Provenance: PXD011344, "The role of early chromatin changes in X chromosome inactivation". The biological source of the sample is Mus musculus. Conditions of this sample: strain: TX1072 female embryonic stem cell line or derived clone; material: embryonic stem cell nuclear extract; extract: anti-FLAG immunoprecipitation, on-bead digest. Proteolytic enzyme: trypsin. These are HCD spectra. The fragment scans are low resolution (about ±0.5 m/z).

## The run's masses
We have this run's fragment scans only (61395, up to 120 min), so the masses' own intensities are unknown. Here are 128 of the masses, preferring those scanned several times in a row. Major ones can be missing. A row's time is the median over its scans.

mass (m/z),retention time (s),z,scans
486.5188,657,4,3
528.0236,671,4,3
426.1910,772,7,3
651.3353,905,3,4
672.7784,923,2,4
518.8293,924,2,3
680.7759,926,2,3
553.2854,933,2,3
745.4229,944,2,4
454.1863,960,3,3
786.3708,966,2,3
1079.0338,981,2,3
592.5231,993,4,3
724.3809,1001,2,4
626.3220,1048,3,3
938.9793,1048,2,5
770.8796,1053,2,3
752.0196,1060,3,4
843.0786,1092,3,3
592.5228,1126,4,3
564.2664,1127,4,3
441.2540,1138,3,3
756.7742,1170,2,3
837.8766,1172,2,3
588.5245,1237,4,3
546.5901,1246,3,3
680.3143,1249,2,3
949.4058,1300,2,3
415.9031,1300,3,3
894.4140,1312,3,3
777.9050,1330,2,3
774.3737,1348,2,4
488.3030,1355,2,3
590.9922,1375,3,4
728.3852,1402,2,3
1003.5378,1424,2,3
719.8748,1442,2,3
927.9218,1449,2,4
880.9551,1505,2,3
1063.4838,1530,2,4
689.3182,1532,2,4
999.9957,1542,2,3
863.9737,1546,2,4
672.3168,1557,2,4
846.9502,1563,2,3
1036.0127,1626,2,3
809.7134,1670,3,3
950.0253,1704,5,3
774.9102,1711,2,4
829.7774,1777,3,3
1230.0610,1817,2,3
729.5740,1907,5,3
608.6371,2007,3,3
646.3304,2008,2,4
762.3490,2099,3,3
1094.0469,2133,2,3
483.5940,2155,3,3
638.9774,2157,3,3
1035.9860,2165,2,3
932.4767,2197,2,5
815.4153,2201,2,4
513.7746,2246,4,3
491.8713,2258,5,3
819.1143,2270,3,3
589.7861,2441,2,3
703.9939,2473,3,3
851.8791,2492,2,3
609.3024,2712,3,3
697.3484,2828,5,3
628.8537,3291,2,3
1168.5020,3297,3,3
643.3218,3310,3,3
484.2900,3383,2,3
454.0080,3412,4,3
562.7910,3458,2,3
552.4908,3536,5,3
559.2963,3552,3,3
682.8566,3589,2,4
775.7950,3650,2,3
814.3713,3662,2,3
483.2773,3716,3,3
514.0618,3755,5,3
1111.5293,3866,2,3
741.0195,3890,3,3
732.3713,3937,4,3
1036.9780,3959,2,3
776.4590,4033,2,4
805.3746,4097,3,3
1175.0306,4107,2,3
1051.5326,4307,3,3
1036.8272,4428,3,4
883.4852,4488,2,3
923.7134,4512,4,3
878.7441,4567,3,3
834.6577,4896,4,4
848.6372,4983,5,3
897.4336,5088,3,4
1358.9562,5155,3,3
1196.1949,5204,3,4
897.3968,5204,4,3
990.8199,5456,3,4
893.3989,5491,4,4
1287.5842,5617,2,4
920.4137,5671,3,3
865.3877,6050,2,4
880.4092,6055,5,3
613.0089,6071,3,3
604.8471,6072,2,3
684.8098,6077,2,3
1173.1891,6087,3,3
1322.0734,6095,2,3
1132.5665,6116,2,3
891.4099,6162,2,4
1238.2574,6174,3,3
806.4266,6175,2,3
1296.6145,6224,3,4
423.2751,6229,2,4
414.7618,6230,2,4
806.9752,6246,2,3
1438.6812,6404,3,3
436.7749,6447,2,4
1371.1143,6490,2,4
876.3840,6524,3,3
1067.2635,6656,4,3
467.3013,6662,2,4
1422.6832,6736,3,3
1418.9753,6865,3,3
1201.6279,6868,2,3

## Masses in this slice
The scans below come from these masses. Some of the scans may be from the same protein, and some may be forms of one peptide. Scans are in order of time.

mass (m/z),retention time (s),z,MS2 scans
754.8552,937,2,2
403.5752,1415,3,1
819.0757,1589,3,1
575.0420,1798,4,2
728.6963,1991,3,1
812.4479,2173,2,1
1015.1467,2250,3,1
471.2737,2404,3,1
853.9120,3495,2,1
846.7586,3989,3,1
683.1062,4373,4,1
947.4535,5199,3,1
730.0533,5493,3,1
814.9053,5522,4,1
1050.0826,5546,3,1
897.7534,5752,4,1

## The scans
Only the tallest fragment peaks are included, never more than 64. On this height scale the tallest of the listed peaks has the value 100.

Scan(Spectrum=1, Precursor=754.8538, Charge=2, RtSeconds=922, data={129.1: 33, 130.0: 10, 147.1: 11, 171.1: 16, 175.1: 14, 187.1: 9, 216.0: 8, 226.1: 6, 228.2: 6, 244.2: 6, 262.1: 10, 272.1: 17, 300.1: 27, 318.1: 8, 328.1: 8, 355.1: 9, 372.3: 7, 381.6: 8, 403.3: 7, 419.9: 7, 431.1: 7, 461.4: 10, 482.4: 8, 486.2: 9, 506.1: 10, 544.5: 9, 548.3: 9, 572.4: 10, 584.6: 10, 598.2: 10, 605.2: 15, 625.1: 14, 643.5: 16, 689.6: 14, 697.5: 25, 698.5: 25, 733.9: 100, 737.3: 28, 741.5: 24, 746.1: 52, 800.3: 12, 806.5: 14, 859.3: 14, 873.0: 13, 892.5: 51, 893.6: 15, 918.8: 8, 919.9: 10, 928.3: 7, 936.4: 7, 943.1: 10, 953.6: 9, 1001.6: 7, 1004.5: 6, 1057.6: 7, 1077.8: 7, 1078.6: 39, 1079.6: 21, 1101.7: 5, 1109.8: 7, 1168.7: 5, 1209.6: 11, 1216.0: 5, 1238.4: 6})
Assignments: y1 +K 147.1; y2 +D 262.1; y4 +AK 461.4; y5 +S 548.3; y8 +SEQ 892.5; y9 +W 1078.6; y10 +M 1209.6; b2 +LG 171.1; b3 +E 300.1; b4 +M 431.1; y1-H2O 129.1; y2-H2O 244.2; y3-H2O 372.3; a3 272.1; p-H2O++ 746.1; y8 isotope 893.6; y9 isotope 1079.6
Call: LGEMWSEQSAKDK, probability 99%
From: High mobility group protein B2 (Hmgb2, P30681)

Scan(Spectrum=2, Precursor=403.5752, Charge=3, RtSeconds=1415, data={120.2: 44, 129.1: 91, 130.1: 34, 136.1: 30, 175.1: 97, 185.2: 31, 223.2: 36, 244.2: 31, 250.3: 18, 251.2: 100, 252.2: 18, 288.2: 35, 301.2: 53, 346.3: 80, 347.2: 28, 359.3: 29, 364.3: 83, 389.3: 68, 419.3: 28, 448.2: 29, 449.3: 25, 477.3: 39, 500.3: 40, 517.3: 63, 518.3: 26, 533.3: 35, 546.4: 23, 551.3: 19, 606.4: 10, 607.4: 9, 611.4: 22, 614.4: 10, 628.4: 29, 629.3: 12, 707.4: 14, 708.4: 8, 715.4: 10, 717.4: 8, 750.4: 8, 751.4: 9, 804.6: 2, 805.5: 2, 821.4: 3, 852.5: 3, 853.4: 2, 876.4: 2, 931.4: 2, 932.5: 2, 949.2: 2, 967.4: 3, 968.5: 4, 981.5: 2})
Assignments: y1 +R 175.1; y2 +L 288.2; y3 +T 389.3; y4 +Q 517.3; b2 +HL 251.2; b3 +L 364.3; b4 +I 477.3; y4-NH3 500.3; y5-NH3 628.4; y6-NH3 715.4; b3-H2O 346.3; b5-H2O 546.4; a2 223.2; y4 isotope 518.3; y5-NH3 isotope 629.3
Call: HLLISQQTLR, probability 99%
From: Putative ribosome-binding factor A, mitochondrial (Rbfa, Q6P3B9)

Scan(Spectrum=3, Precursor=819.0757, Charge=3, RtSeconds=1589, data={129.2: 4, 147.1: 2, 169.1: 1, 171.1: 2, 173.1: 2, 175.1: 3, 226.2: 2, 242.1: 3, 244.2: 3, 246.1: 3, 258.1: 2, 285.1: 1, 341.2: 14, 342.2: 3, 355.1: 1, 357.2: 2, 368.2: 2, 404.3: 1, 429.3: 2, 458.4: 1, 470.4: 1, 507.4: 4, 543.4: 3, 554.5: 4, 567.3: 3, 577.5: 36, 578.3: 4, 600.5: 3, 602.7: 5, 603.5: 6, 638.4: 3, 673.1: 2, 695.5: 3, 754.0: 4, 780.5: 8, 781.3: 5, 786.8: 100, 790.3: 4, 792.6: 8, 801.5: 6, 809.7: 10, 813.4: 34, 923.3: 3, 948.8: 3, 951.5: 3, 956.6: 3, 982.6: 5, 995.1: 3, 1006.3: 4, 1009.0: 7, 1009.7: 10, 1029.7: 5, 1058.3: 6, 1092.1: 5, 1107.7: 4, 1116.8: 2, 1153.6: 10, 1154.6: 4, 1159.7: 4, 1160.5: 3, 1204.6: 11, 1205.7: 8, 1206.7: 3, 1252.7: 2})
Assignments: y1 +K 147.1; y2 +P 244.2; y3 +P 341.2; y3++ 171.1; y5 +PE 567.3; y6 +K 695.5; y10 1107.7; y10++ 554.5; y11 +P 1204.6; b9++ 507.4; y1-H2O 129.2; y2-H2O 226.2; b11-H3PO4 1153.6; b11-H3PO4++ 577.5; b19-H3PO4++ 1009.0; p-H3PO4+++ 786.8; p-H2O+++ 813.4; b11-H3PO4 isotope 1154.6; y11 isotope 1205.7
Call: AASRDQLRDAS(+79.97)PPPAFKPEPPK, probability 80%; alternatively AAS(+79.97)RDQLRDASPPPAFKPEPPK, probability 5%
From: Tight junction protein 2 (Tjp2, Q9Z0U1)

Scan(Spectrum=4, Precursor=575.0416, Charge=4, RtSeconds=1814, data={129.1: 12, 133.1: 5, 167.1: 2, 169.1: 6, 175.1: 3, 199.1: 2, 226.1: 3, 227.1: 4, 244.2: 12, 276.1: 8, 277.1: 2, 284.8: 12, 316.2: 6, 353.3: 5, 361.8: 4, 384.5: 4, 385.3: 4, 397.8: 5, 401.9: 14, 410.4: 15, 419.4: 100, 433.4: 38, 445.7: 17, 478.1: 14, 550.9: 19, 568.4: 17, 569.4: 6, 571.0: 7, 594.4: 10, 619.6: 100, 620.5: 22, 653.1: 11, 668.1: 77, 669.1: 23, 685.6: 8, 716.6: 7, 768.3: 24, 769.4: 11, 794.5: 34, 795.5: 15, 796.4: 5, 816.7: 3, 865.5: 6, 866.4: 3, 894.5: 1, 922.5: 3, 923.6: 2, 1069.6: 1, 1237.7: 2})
Assignments: none made
Call: none found

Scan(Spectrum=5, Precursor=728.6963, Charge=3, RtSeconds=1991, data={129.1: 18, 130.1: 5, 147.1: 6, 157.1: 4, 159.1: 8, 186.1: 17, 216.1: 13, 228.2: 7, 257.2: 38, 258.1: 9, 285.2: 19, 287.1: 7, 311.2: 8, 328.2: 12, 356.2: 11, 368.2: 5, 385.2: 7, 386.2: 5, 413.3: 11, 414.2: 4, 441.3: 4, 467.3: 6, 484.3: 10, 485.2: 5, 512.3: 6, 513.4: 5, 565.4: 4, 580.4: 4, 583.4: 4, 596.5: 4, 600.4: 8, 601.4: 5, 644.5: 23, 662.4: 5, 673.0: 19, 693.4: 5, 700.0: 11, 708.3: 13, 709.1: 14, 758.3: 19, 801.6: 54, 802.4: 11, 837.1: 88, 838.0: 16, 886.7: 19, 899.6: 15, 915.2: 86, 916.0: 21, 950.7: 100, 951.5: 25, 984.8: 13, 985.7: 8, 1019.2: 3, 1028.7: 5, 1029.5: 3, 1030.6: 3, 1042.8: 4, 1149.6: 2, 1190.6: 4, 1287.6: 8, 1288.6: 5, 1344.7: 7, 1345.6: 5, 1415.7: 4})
Assignments: y1 +K 147.1; y6 580.4; y11 1190.6; y12 +P 1287.6; y12++ 644.5; y13 +G 1344.7; y13++ 673.0; y14 +A 1415.7; y14++ 708.3; y16++ +GE 801.6; y17++ +A 837.1; y18++ +V 886.7; y19++ +G 915.2; y20++ +A 950.7; y22++ +GV 1028.7; b2 +AG 129.1; b3 +G 186.1; b4 +V 285.2; b5 +A 356.2; b6 +G 413.3; b7 +V 512.3; b8 +A 583.4; a5 328.2; a7 484.3; y12 isotope 1288.6; y13 isotope 1345.6
Call: AGGVAGVAGEAGPPLDREGSASMK, probability 99%
From: DENN domain-containing protein 2B (Dennd2b, Q924W7)

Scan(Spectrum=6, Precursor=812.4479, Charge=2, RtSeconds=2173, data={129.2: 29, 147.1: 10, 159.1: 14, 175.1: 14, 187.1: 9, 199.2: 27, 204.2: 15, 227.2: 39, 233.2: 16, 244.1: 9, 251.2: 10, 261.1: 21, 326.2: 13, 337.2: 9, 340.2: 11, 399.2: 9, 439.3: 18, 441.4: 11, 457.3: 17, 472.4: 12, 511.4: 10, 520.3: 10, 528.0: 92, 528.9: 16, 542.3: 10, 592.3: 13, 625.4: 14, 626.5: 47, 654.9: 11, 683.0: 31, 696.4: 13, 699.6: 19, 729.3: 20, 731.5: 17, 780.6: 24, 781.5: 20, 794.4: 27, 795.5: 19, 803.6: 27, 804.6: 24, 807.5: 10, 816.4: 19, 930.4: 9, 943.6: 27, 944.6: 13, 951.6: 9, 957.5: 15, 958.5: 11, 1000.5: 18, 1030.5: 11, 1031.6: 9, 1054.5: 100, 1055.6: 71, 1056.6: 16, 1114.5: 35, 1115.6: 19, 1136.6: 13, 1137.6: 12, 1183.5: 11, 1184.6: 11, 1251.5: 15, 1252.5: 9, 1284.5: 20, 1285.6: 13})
Assignments: y1 +R 175.1; y6 729.3; y8 +PM 957.5; y9 +P 1054.5; y9++ 528.0; y10 +E 1183.5; y10++ 592.3; y11 +T 1284.5; b2 +IL 227.2; b3 +L 340.2; b4 +T 441.4; y3-H2O 399.2; a2 199.2; a5 542.3; p-H2O++ 803.6; y8 isotope 958.5; y9 isotope 1055.6; y11 isotope 1285.6
Call: ILLTEPPMNPTKNR, probability 99%
From: Actin-related protein 2 (Actr2, P61161)

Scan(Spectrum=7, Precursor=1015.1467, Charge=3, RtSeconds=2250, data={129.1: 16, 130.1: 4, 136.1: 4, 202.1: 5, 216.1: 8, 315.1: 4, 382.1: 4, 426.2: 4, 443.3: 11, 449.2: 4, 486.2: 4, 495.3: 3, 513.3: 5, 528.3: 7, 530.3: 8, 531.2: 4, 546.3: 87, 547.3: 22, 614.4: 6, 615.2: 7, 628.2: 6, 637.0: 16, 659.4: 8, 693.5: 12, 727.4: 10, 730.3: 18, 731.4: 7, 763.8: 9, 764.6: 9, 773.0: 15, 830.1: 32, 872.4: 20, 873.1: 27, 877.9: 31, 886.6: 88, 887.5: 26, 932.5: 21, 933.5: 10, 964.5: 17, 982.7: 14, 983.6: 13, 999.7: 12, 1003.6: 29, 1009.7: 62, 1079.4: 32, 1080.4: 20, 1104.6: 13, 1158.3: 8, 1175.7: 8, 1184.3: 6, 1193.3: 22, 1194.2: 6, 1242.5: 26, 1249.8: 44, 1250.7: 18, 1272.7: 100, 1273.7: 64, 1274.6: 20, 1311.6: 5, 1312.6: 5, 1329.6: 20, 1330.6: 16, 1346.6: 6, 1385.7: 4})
Assignments: y5 449.2; y6 +P 546.3; y7 +I 659.4; y10 +GSE 932.5; y11 +A 1003.6; y12 +T 1104.6; y13 +A 1175.7; y14 +P 1272.7; y14++ 637.0; y15 +L 1385.7; y15++ 693.5; b2 +SQ 216.1; b4 +NR 486.2; b5 +E 615.2; b6 +D 730.3; b8 +SF 964.5; b9 +D 1079.4; b10 +Y 1242.5; b11 +S 1329.6; b13++ +KS 773.0; b14++ +N 830.1; b15++ +L 886.6; b22++ 1193.3; b23++ +I 1249.8; y1-H2O 129.1; y6-H2O 528.3; b11-H2O 1311.6; b22-H2O++ 1184.3; imm. Y 136.1; y6 isotope 547.3; b6 isotope 731.4; y10 isotope 933.5; b9 isotope 1080.4; y14 isotope 1273.7; b11 isotope 1330.6
Call: SQNREDSFDYSKSNLPATAGSEIPGGSTK, probability 99%
From: Tight junction protein 2 (Tjp2, Q9Z0U1)

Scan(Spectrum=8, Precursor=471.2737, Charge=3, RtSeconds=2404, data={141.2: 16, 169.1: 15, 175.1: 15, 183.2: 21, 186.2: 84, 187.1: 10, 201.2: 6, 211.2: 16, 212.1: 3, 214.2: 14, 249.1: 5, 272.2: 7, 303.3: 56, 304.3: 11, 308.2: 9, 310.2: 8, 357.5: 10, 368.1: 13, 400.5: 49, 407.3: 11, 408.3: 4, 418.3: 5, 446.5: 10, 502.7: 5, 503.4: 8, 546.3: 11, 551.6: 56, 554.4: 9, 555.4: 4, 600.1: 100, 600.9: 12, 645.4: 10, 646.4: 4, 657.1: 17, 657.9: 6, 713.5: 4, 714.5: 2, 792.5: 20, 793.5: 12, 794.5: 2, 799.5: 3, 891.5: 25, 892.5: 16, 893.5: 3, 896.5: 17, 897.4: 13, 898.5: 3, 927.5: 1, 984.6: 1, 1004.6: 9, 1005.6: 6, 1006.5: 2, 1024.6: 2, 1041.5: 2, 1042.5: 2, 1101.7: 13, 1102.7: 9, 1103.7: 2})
Assignments: y1 +R 175.1; y2 +K 303.3; y3 +D 418.3; y4 +Q 546.3; y5 +V 645.4; y6 +F 792.5; y7 +V 891.5; y7++ 446.5; y8 +I 1004.6; y8++ 502.7; y9 +P 1101.7; y9++ 551.6; y9+++ 368.1; y10++ +P 600.1; y10+++ 400.5; b2 +NV 214.2; b4 +PP 408.3; a2 186.2; y5 isotope 646.4; y6 isotope 793.5; y7 isotope 892.5; y8 isotope 1005.6; y9 isotope 1102.7
Call: NVPPIVFVQDKR, probability 99%
From: Putative ribosome-binding factor A, mitochondrial (Rbfa, Q6P3B9)

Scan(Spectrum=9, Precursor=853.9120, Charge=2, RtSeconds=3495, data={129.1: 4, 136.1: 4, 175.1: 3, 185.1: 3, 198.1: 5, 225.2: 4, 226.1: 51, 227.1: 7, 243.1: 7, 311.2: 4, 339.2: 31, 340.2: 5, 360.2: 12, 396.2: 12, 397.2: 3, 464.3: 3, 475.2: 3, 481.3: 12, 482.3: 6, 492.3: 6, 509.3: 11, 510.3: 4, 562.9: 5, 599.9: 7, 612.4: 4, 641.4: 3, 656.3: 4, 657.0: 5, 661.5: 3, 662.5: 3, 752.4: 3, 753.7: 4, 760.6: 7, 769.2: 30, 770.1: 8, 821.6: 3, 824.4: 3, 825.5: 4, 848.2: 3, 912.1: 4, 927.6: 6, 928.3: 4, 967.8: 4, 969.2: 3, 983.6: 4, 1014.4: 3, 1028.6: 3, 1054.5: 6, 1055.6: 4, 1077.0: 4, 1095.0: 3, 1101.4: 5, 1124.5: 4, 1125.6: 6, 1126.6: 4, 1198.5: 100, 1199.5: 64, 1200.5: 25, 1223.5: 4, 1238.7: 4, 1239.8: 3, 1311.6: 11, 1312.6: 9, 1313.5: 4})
Assignments: y1 +R 175.1; y3 +QG 360.2; y4 +D 475.2; y7 +YSV 824.4; y8++ +C 464.3; y9 +S 1014.4; y10 +S 1101.4; y11 +P 1198.5; y11++ 599.9; y12 +L 1311.6; y12++ 656.3; y14++ +PQ 769.2; y15++ +L 825.5; b4 396.2; b5 +L 509.3; b5-NH3 492.3; b10-H2O 1028.6; a5 481.3; imm. Y 136.1; b4 isotope 397.2; b5 isotope 510.3; y11 isotope 1199.5; y12 isotope 1312.6
Call: GLPQLPSSCYSVDQGR, probability 99%
From: DENN domain-containing protein 2B (Dennd2b, Q924W7)

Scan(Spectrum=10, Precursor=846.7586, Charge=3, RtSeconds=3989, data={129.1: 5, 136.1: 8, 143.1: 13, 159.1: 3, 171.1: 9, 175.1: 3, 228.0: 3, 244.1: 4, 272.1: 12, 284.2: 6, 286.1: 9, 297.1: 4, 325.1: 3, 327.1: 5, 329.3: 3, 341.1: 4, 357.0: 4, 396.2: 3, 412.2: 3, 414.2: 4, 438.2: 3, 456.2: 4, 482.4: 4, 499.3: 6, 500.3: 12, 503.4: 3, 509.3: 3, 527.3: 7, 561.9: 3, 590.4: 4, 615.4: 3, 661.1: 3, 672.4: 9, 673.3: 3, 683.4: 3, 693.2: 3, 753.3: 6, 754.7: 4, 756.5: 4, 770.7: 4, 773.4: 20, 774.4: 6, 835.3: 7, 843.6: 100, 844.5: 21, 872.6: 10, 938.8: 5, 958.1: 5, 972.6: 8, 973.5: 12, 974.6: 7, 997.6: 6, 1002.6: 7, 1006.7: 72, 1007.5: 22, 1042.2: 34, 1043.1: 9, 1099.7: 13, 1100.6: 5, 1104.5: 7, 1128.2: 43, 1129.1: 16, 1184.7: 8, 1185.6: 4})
Assignments: y1 +R 175.1; y2 +P 272.1; y4 +VE 500.3; y5 +D 615.4; y6 +G 672.4; y7 +T 773.4; y8 +V 872.6; y9 +T 973.5; y10 +M 1104.5; y16++ 843.6; y18++ +ND 958.1; y19++ +P 1006.7; y20++ +A 1042.2; y21++ +D 1099.7; y22++ +G 1128.2; y23++ +L 1184.7; b2 +GL 171.1; b3 +L 284.2; b5 +GD 456.2; b6 +A 527.3; y4-H2O 482.4; y19-H2O++ 997.6; b5-H2O 438.2; b6-H2O 509.3; a2 143.1; y6 isotope 673.3; y9 isotope 974.6
Call: GLLGDAPNDPRGGTLMTVTGDVEPR, probability 99%
From: Cleavage stimulation factor subunit 2 (Cstf2, Q8BIQ5)

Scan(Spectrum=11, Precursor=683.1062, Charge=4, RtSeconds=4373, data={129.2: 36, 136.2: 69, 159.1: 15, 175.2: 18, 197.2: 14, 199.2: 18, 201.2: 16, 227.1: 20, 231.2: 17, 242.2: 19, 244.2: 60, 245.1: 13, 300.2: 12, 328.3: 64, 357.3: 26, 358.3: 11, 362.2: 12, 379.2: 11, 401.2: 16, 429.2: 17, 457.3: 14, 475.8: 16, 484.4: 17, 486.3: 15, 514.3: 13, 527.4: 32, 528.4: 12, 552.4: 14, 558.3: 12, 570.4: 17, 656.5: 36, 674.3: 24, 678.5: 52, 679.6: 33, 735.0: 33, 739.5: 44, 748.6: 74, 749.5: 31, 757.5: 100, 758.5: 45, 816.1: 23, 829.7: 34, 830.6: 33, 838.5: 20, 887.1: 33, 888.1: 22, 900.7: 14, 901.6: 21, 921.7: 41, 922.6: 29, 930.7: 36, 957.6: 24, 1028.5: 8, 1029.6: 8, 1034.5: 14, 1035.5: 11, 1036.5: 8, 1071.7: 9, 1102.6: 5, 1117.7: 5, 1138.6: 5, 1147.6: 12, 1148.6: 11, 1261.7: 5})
Assignments: y2 +PK 244.2; y3 +L 357.3; y5 +AV 527.4; y6 +E 656.5; y7 +T 757.5; y7++ 379.2; y9 +SL 957.6; y10 +N 1071.7; y20++ 1102.6; b2 +IQ 242.2; b6 739.5; b12+++ 475.8; b13++ +A 748.6; b15++ +YN 887.1; b16++ +S 930.7; y1-H2O 129.2; y2-NH3 227.1; b16-H2O++ 921.7; b18-H2O++ 1028.5; b22+++ or b14++ 829.7; p-H2O++++ 678.5; imm. Y 136.2; y5 isotope 528.4; y7 isotope 758.5
Call: IQFHNVKPECLDAYNSLTEAVLPK, probability 99%
From: Protein NipSnap homolog 1 (Nipsnap1, O55125)

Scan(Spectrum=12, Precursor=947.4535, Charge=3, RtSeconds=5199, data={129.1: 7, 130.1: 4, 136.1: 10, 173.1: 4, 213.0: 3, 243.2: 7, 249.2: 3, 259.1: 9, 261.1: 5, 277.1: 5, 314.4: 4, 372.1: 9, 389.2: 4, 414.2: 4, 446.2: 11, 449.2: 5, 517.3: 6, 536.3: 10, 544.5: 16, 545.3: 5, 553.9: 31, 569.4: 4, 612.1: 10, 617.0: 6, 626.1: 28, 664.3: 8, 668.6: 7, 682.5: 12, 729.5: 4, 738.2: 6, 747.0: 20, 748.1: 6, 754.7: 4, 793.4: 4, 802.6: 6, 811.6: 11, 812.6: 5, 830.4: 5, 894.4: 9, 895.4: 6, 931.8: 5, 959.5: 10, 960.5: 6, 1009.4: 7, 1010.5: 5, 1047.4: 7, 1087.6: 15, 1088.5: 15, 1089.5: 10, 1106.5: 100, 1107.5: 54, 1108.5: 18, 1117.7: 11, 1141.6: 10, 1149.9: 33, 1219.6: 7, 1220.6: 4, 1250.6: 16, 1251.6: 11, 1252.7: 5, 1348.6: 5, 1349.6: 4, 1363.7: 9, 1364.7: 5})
Assignments: y2 +NK 261.1; y4 +GM 449.2; y5 +S 536.3; y6 +Q 664.3; y7 +E 793.4; y8 +T 894.4; y9 +D 1009.4; y10 +P 1106.5; y10++ 553.9; y11 +L 1219.6; y12 +E 1348.6; b7 830.4; b8 +E 959.5; b9 +Q 1087.6; b9++ 544.5; b10 +Y 1250.6; b10++ 626.1; b11 +L 1363.7; b11++ 682.5; b12++ +E 747.0; b13++ +E 811.6; y1-H2O 129.1; y2-H2O 243.2; imm. Y 136.1; y8 isotope 895.4; b8 isotope 960.5; y9 isotope 1010.5; y10 isotope 1107.5; y11 isotope 1220.6; b10 isotope 1251.6; y12 isotope 1349.6; b11 isotope 1364.7
Call: GLFEQRVEQYLEELPDTEQSGMNK, probability 99%
From: DENN domain-containing protein 2B (Dennd2b, Q924W7)

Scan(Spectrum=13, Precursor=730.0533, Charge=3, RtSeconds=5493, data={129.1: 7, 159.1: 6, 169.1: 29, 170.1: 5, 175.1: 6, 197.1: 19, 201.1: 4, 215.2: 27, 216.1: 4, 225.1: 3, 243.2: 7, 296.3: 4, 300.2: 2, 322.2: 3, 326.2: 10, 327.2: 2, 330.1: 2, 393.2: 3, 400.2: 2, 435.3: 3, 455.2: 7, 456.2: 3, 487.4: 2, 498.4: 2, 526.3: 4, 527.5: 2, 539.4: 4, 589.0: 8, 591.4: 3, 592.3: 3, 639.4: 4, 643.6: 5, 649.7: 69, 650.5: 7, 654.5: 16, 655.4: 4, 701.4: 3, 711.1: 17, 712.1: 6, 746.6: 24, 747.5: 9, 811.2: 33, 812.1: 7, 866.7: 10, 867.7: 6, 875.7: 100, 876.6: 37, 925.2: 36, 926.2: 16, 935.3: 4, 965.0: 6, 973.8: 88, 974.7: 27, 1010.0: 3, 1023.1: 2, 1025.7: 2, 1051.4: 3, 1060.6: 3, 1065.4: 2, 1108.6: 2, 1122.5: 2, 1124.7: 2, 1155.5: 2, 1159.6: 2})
Assignments: y1 +R 175.1; y3 +FI 435.3; y4 +R 591.4; y4++ 296.3; y9++ 539.4; y10++ +V 589.0; y11++ +M 654.5; y12++ +L 711.1; y13++ +A 746.6; y14++ +E 811.2; y15++ +E 875.7; y16++ +V 925.2; y17++ +P 973.8; y17+++ 649.7; b2 +EL 243.2; y9-NH3 1060.6; y10-NH3 1159.6; y15-H2O++ 866.7; b2-H2O 225.1; b3-H2O 322.2; a2 215.2
Call: ELPVEEALMVNLGSDRFIR, probability 99%
From: DENN domain-containing protein 2B (Dennd2b, Q924W7)

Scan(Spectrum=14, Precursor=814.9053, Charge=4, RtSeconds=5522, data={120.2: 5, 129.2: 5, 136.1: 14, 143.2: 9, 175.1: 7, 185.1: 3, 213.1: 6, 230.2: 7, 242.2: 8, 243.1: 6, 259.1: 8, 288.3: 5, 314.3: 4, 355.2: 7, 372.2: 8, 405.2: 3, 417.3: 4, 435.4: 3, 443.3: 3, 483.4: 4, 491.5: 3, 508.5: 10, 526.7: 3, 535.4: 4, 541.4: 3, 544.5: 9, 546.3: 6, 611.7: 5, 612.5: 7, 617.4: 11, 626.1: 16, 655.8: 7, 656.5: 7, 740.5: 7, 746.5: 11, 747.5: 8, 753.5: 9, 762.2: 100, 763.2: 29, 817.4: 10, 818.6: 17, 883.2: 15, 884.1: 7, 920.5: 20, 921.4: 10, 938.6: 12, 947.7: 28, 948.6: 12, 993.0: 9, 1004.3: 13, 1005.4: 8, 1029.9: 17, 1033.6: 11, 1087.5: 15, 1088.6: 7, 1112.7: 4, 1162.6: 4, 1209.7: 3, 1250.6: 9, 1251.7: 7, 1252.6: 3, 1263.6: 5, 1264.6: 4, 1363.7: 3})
Against scan 12, the neutral mass is about 416.25 Da heavier. Shared peaks include that scan's b9, b9++, b10 and b11. Shifted by that mass, divided by the ion's charge: that scan's y7 to 1209.7 (y10 here), y10++ to 762.2 (y13++ here).
Assignments: y1 +R 175.1; y2 +L 288.3; y3 +F 435.4; y10 1209.7; y11++ +T 655.8; y13++ +PD 762.2; y13+++ 508.5; y14++ +L 818.6; y15++ +E 883.2; y16++ +E 947.7; y17++ +L 1004.3; y21++ 1263.6; y25+++ 1029.9; b9 1087.5; b9++ 544.5; b10 +Y 1250.6; b11 +L 1363.7; y3-H2O 417.3; y16-H2O++ 938.6; a2 143.2; b10++ or y16-H2O+++ 626.1; imm. F 120.2; imm. Y 136.1; b9 isotope 1088.6; b10 isotope 1251.7
Call: GLFEQRVEQYLEELPDTEQSGMNKFLR, probability 99%
From: DENN domain-containing protein 2B (Dennd2b, Q924W7)

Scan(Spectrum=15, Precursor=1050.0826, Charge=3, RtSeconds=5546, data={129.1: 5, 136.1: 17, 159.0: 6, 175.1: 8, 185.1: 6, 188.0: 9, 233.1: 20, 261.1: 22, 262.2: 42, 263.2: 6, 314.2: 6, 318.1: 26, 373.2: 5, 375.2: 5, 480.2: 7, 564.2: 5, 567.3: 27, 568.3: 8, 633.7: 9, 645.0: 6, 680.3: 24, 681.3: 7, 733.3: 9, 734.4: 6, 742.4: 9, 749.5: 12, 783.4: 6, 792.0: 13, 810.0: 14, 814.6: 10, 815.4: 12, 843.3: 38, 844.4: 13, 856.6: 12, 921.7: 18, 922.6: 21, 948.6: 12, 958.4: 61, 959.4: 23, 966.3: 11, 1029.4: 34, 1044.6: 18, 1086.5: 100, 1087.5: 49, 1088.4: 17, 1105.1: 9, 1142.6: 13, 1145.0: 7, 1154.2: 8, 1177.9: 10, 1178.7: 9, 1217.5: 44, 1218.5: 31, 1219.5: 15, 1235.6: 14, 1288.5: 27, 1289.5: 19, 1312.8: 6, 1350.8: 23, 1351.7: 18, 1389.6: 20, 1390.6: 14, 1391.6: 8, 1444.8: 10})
Assignments: y1 +R 175.1; y2 +S 262.2; y4 +CD 480.2; y5 +S 567.3; y6 +L 680.3; y7 +Y 843.3; y8 +D 958.4; y9 +A 1029.4; y10 +G 1086.5; y11 +M 1217.5; y12 +A 1288.5; y12++ 645.0; y13 +T 1389.6; y20++ 1142.6; y21++ +A 1177.9; y22++ +D 1235.6; y24++ +DD 1350.8; y26++ +GM 1444.8; b2 +ME 261.1; b3 +G 318.1; b5 +MD 564.2; b11++ 633.7; b13++ +MS 742.4; a2 233.1; b17++ or a9 966.3; imm. Y 136.1; y5 isotope 568.3; y6 isotope 681.3; y7 isotope 844.4; y8 isotope 959.4; y10 isotope 1087.5; y11 isotope 1218.5; y12 isotope 1289.5; y13 isotope 1390.6
Call: MEGMDDDAEDRMSYLTAMGADYLSCDSR, probability 99%
From: Tight junction protein 2 (Tjp2, Q9Z0U1)

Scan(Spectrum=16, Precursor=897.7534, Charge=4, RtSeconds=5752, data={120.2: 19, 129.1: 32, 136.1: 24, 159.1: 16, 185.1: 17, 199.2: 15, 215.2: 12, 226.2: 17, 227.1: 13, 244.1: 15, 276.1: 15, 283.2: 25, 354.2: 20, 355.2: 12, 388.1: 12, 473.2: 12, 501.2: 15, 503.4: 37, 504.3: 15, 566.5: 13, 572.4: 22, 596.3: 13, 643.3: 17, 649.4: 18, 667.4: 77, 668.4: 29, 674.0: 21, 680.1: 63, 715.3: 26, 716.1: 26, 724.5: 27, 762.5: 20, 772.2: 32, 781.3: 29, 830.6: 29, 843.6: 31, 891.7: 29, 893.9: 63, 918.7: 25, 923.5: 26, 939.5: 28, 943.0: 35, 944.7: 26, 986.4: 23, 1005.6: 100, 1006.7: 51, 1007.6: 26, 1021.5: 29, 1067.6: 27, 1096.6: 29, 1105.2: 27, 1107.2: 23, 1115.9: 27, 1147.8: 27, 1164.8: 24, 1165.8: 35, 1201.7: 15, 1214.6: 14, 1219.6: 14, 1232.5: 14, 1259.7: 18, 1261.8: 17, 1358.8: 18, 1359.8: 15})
Assignments: y7 667.4; y11 1005.6; y11++ 503.4; y14 +GQA 1261.8; y15 +P 1358.8; y15++ 680.1; b2 +TI 215.2; b14++ 674.0; b15++ +T 724.5; b17++ +LV 830.6; b25++ 1115.9; y1-H2O 129.1; y7-H2O 649.4; y8-H2O 762.5; y7 isotope 668.4; y11 isotope 1006.7; y15 isotope 1359.8
Call: TIEGLRGPPPSGIATLVSGIAGGGAPGQAPGALPGPGLVK, probability 90%
From: Dynactin subunit 1 (Dctn1, E9Q586)

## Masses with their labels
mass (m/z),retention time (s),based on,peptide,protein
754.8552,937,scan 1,LGEMWSEQSAKDK,Hmgb2
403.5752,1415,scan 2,HLLISQQTLR,Rbfa
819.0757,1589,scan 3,AASRDQLRDAS(+79.97)PPPAFKPEPPK (site uncertain),Tjp2
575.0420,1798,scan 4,unassigned,-
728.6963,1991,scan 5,AGGVAGVAGEAGPPLDREGSASMK,Dennd2b
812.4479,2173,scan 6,ILLTEPPMNPTKNR,Actr2
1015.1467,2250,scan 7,SQNREDSFDYSKSNLPATAGSEIPGGSTK,Tjp2
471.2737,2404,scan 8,NVPPIVFVQDKR,Rbfa
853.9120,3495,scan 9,GLPQLPSSCYSVDQGR,Dennd2b
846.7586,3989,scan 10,GLLGDAPNDPRGGTLMTVTGDVEPR,Cstf2
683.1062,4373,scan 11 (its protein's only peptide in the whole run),IQFHNVKPECLDAYNSLTEAVLPK,Nipsnap1 (rests on one peptide)
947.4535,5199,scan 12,GLFEQRVEQYLEELPDTEQSGMNK,Dennd2b
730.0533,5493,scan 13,ELPVEEALMVNLGSDRFIR,Dennd2b
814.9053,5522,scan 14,GLFEQRVEQYLEELPDTEQSGMNKFLR,Dennd2b
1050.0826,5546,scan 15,MEGMDDDAEDRMSYLTAMGADYLSCDSR,Tjp2
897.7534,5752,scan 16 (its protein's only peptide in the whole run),TIEGLRGPPPSGIATLVSGIAGGGAPGQAPGALPGPGLVK,Dctn1 (rests on one peptide)

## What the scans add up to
- Scans 2 and 8: 2 peptides of Putative ribosome-binding factor A, mitochondrial (Rbfa, Q6P3B9). These scans cover residues 167-188 of its 350 residues.
- Scans 3, 7 and 15: 3 peptides of Tight junction protein 2 (Tjp2, Q9Z0U1). These scans cover residues 872-899, 958-979 and 982-1010 of its 1167 residues.
- Scans 5, 9, 12, 13 and 14: 5 peptides of DENN domain-containing protein 2B (Dennd2b, Q924W7). These scans cover residues 296-311, 335-358, 958-976 and 1095-1121 of its 1134 residues.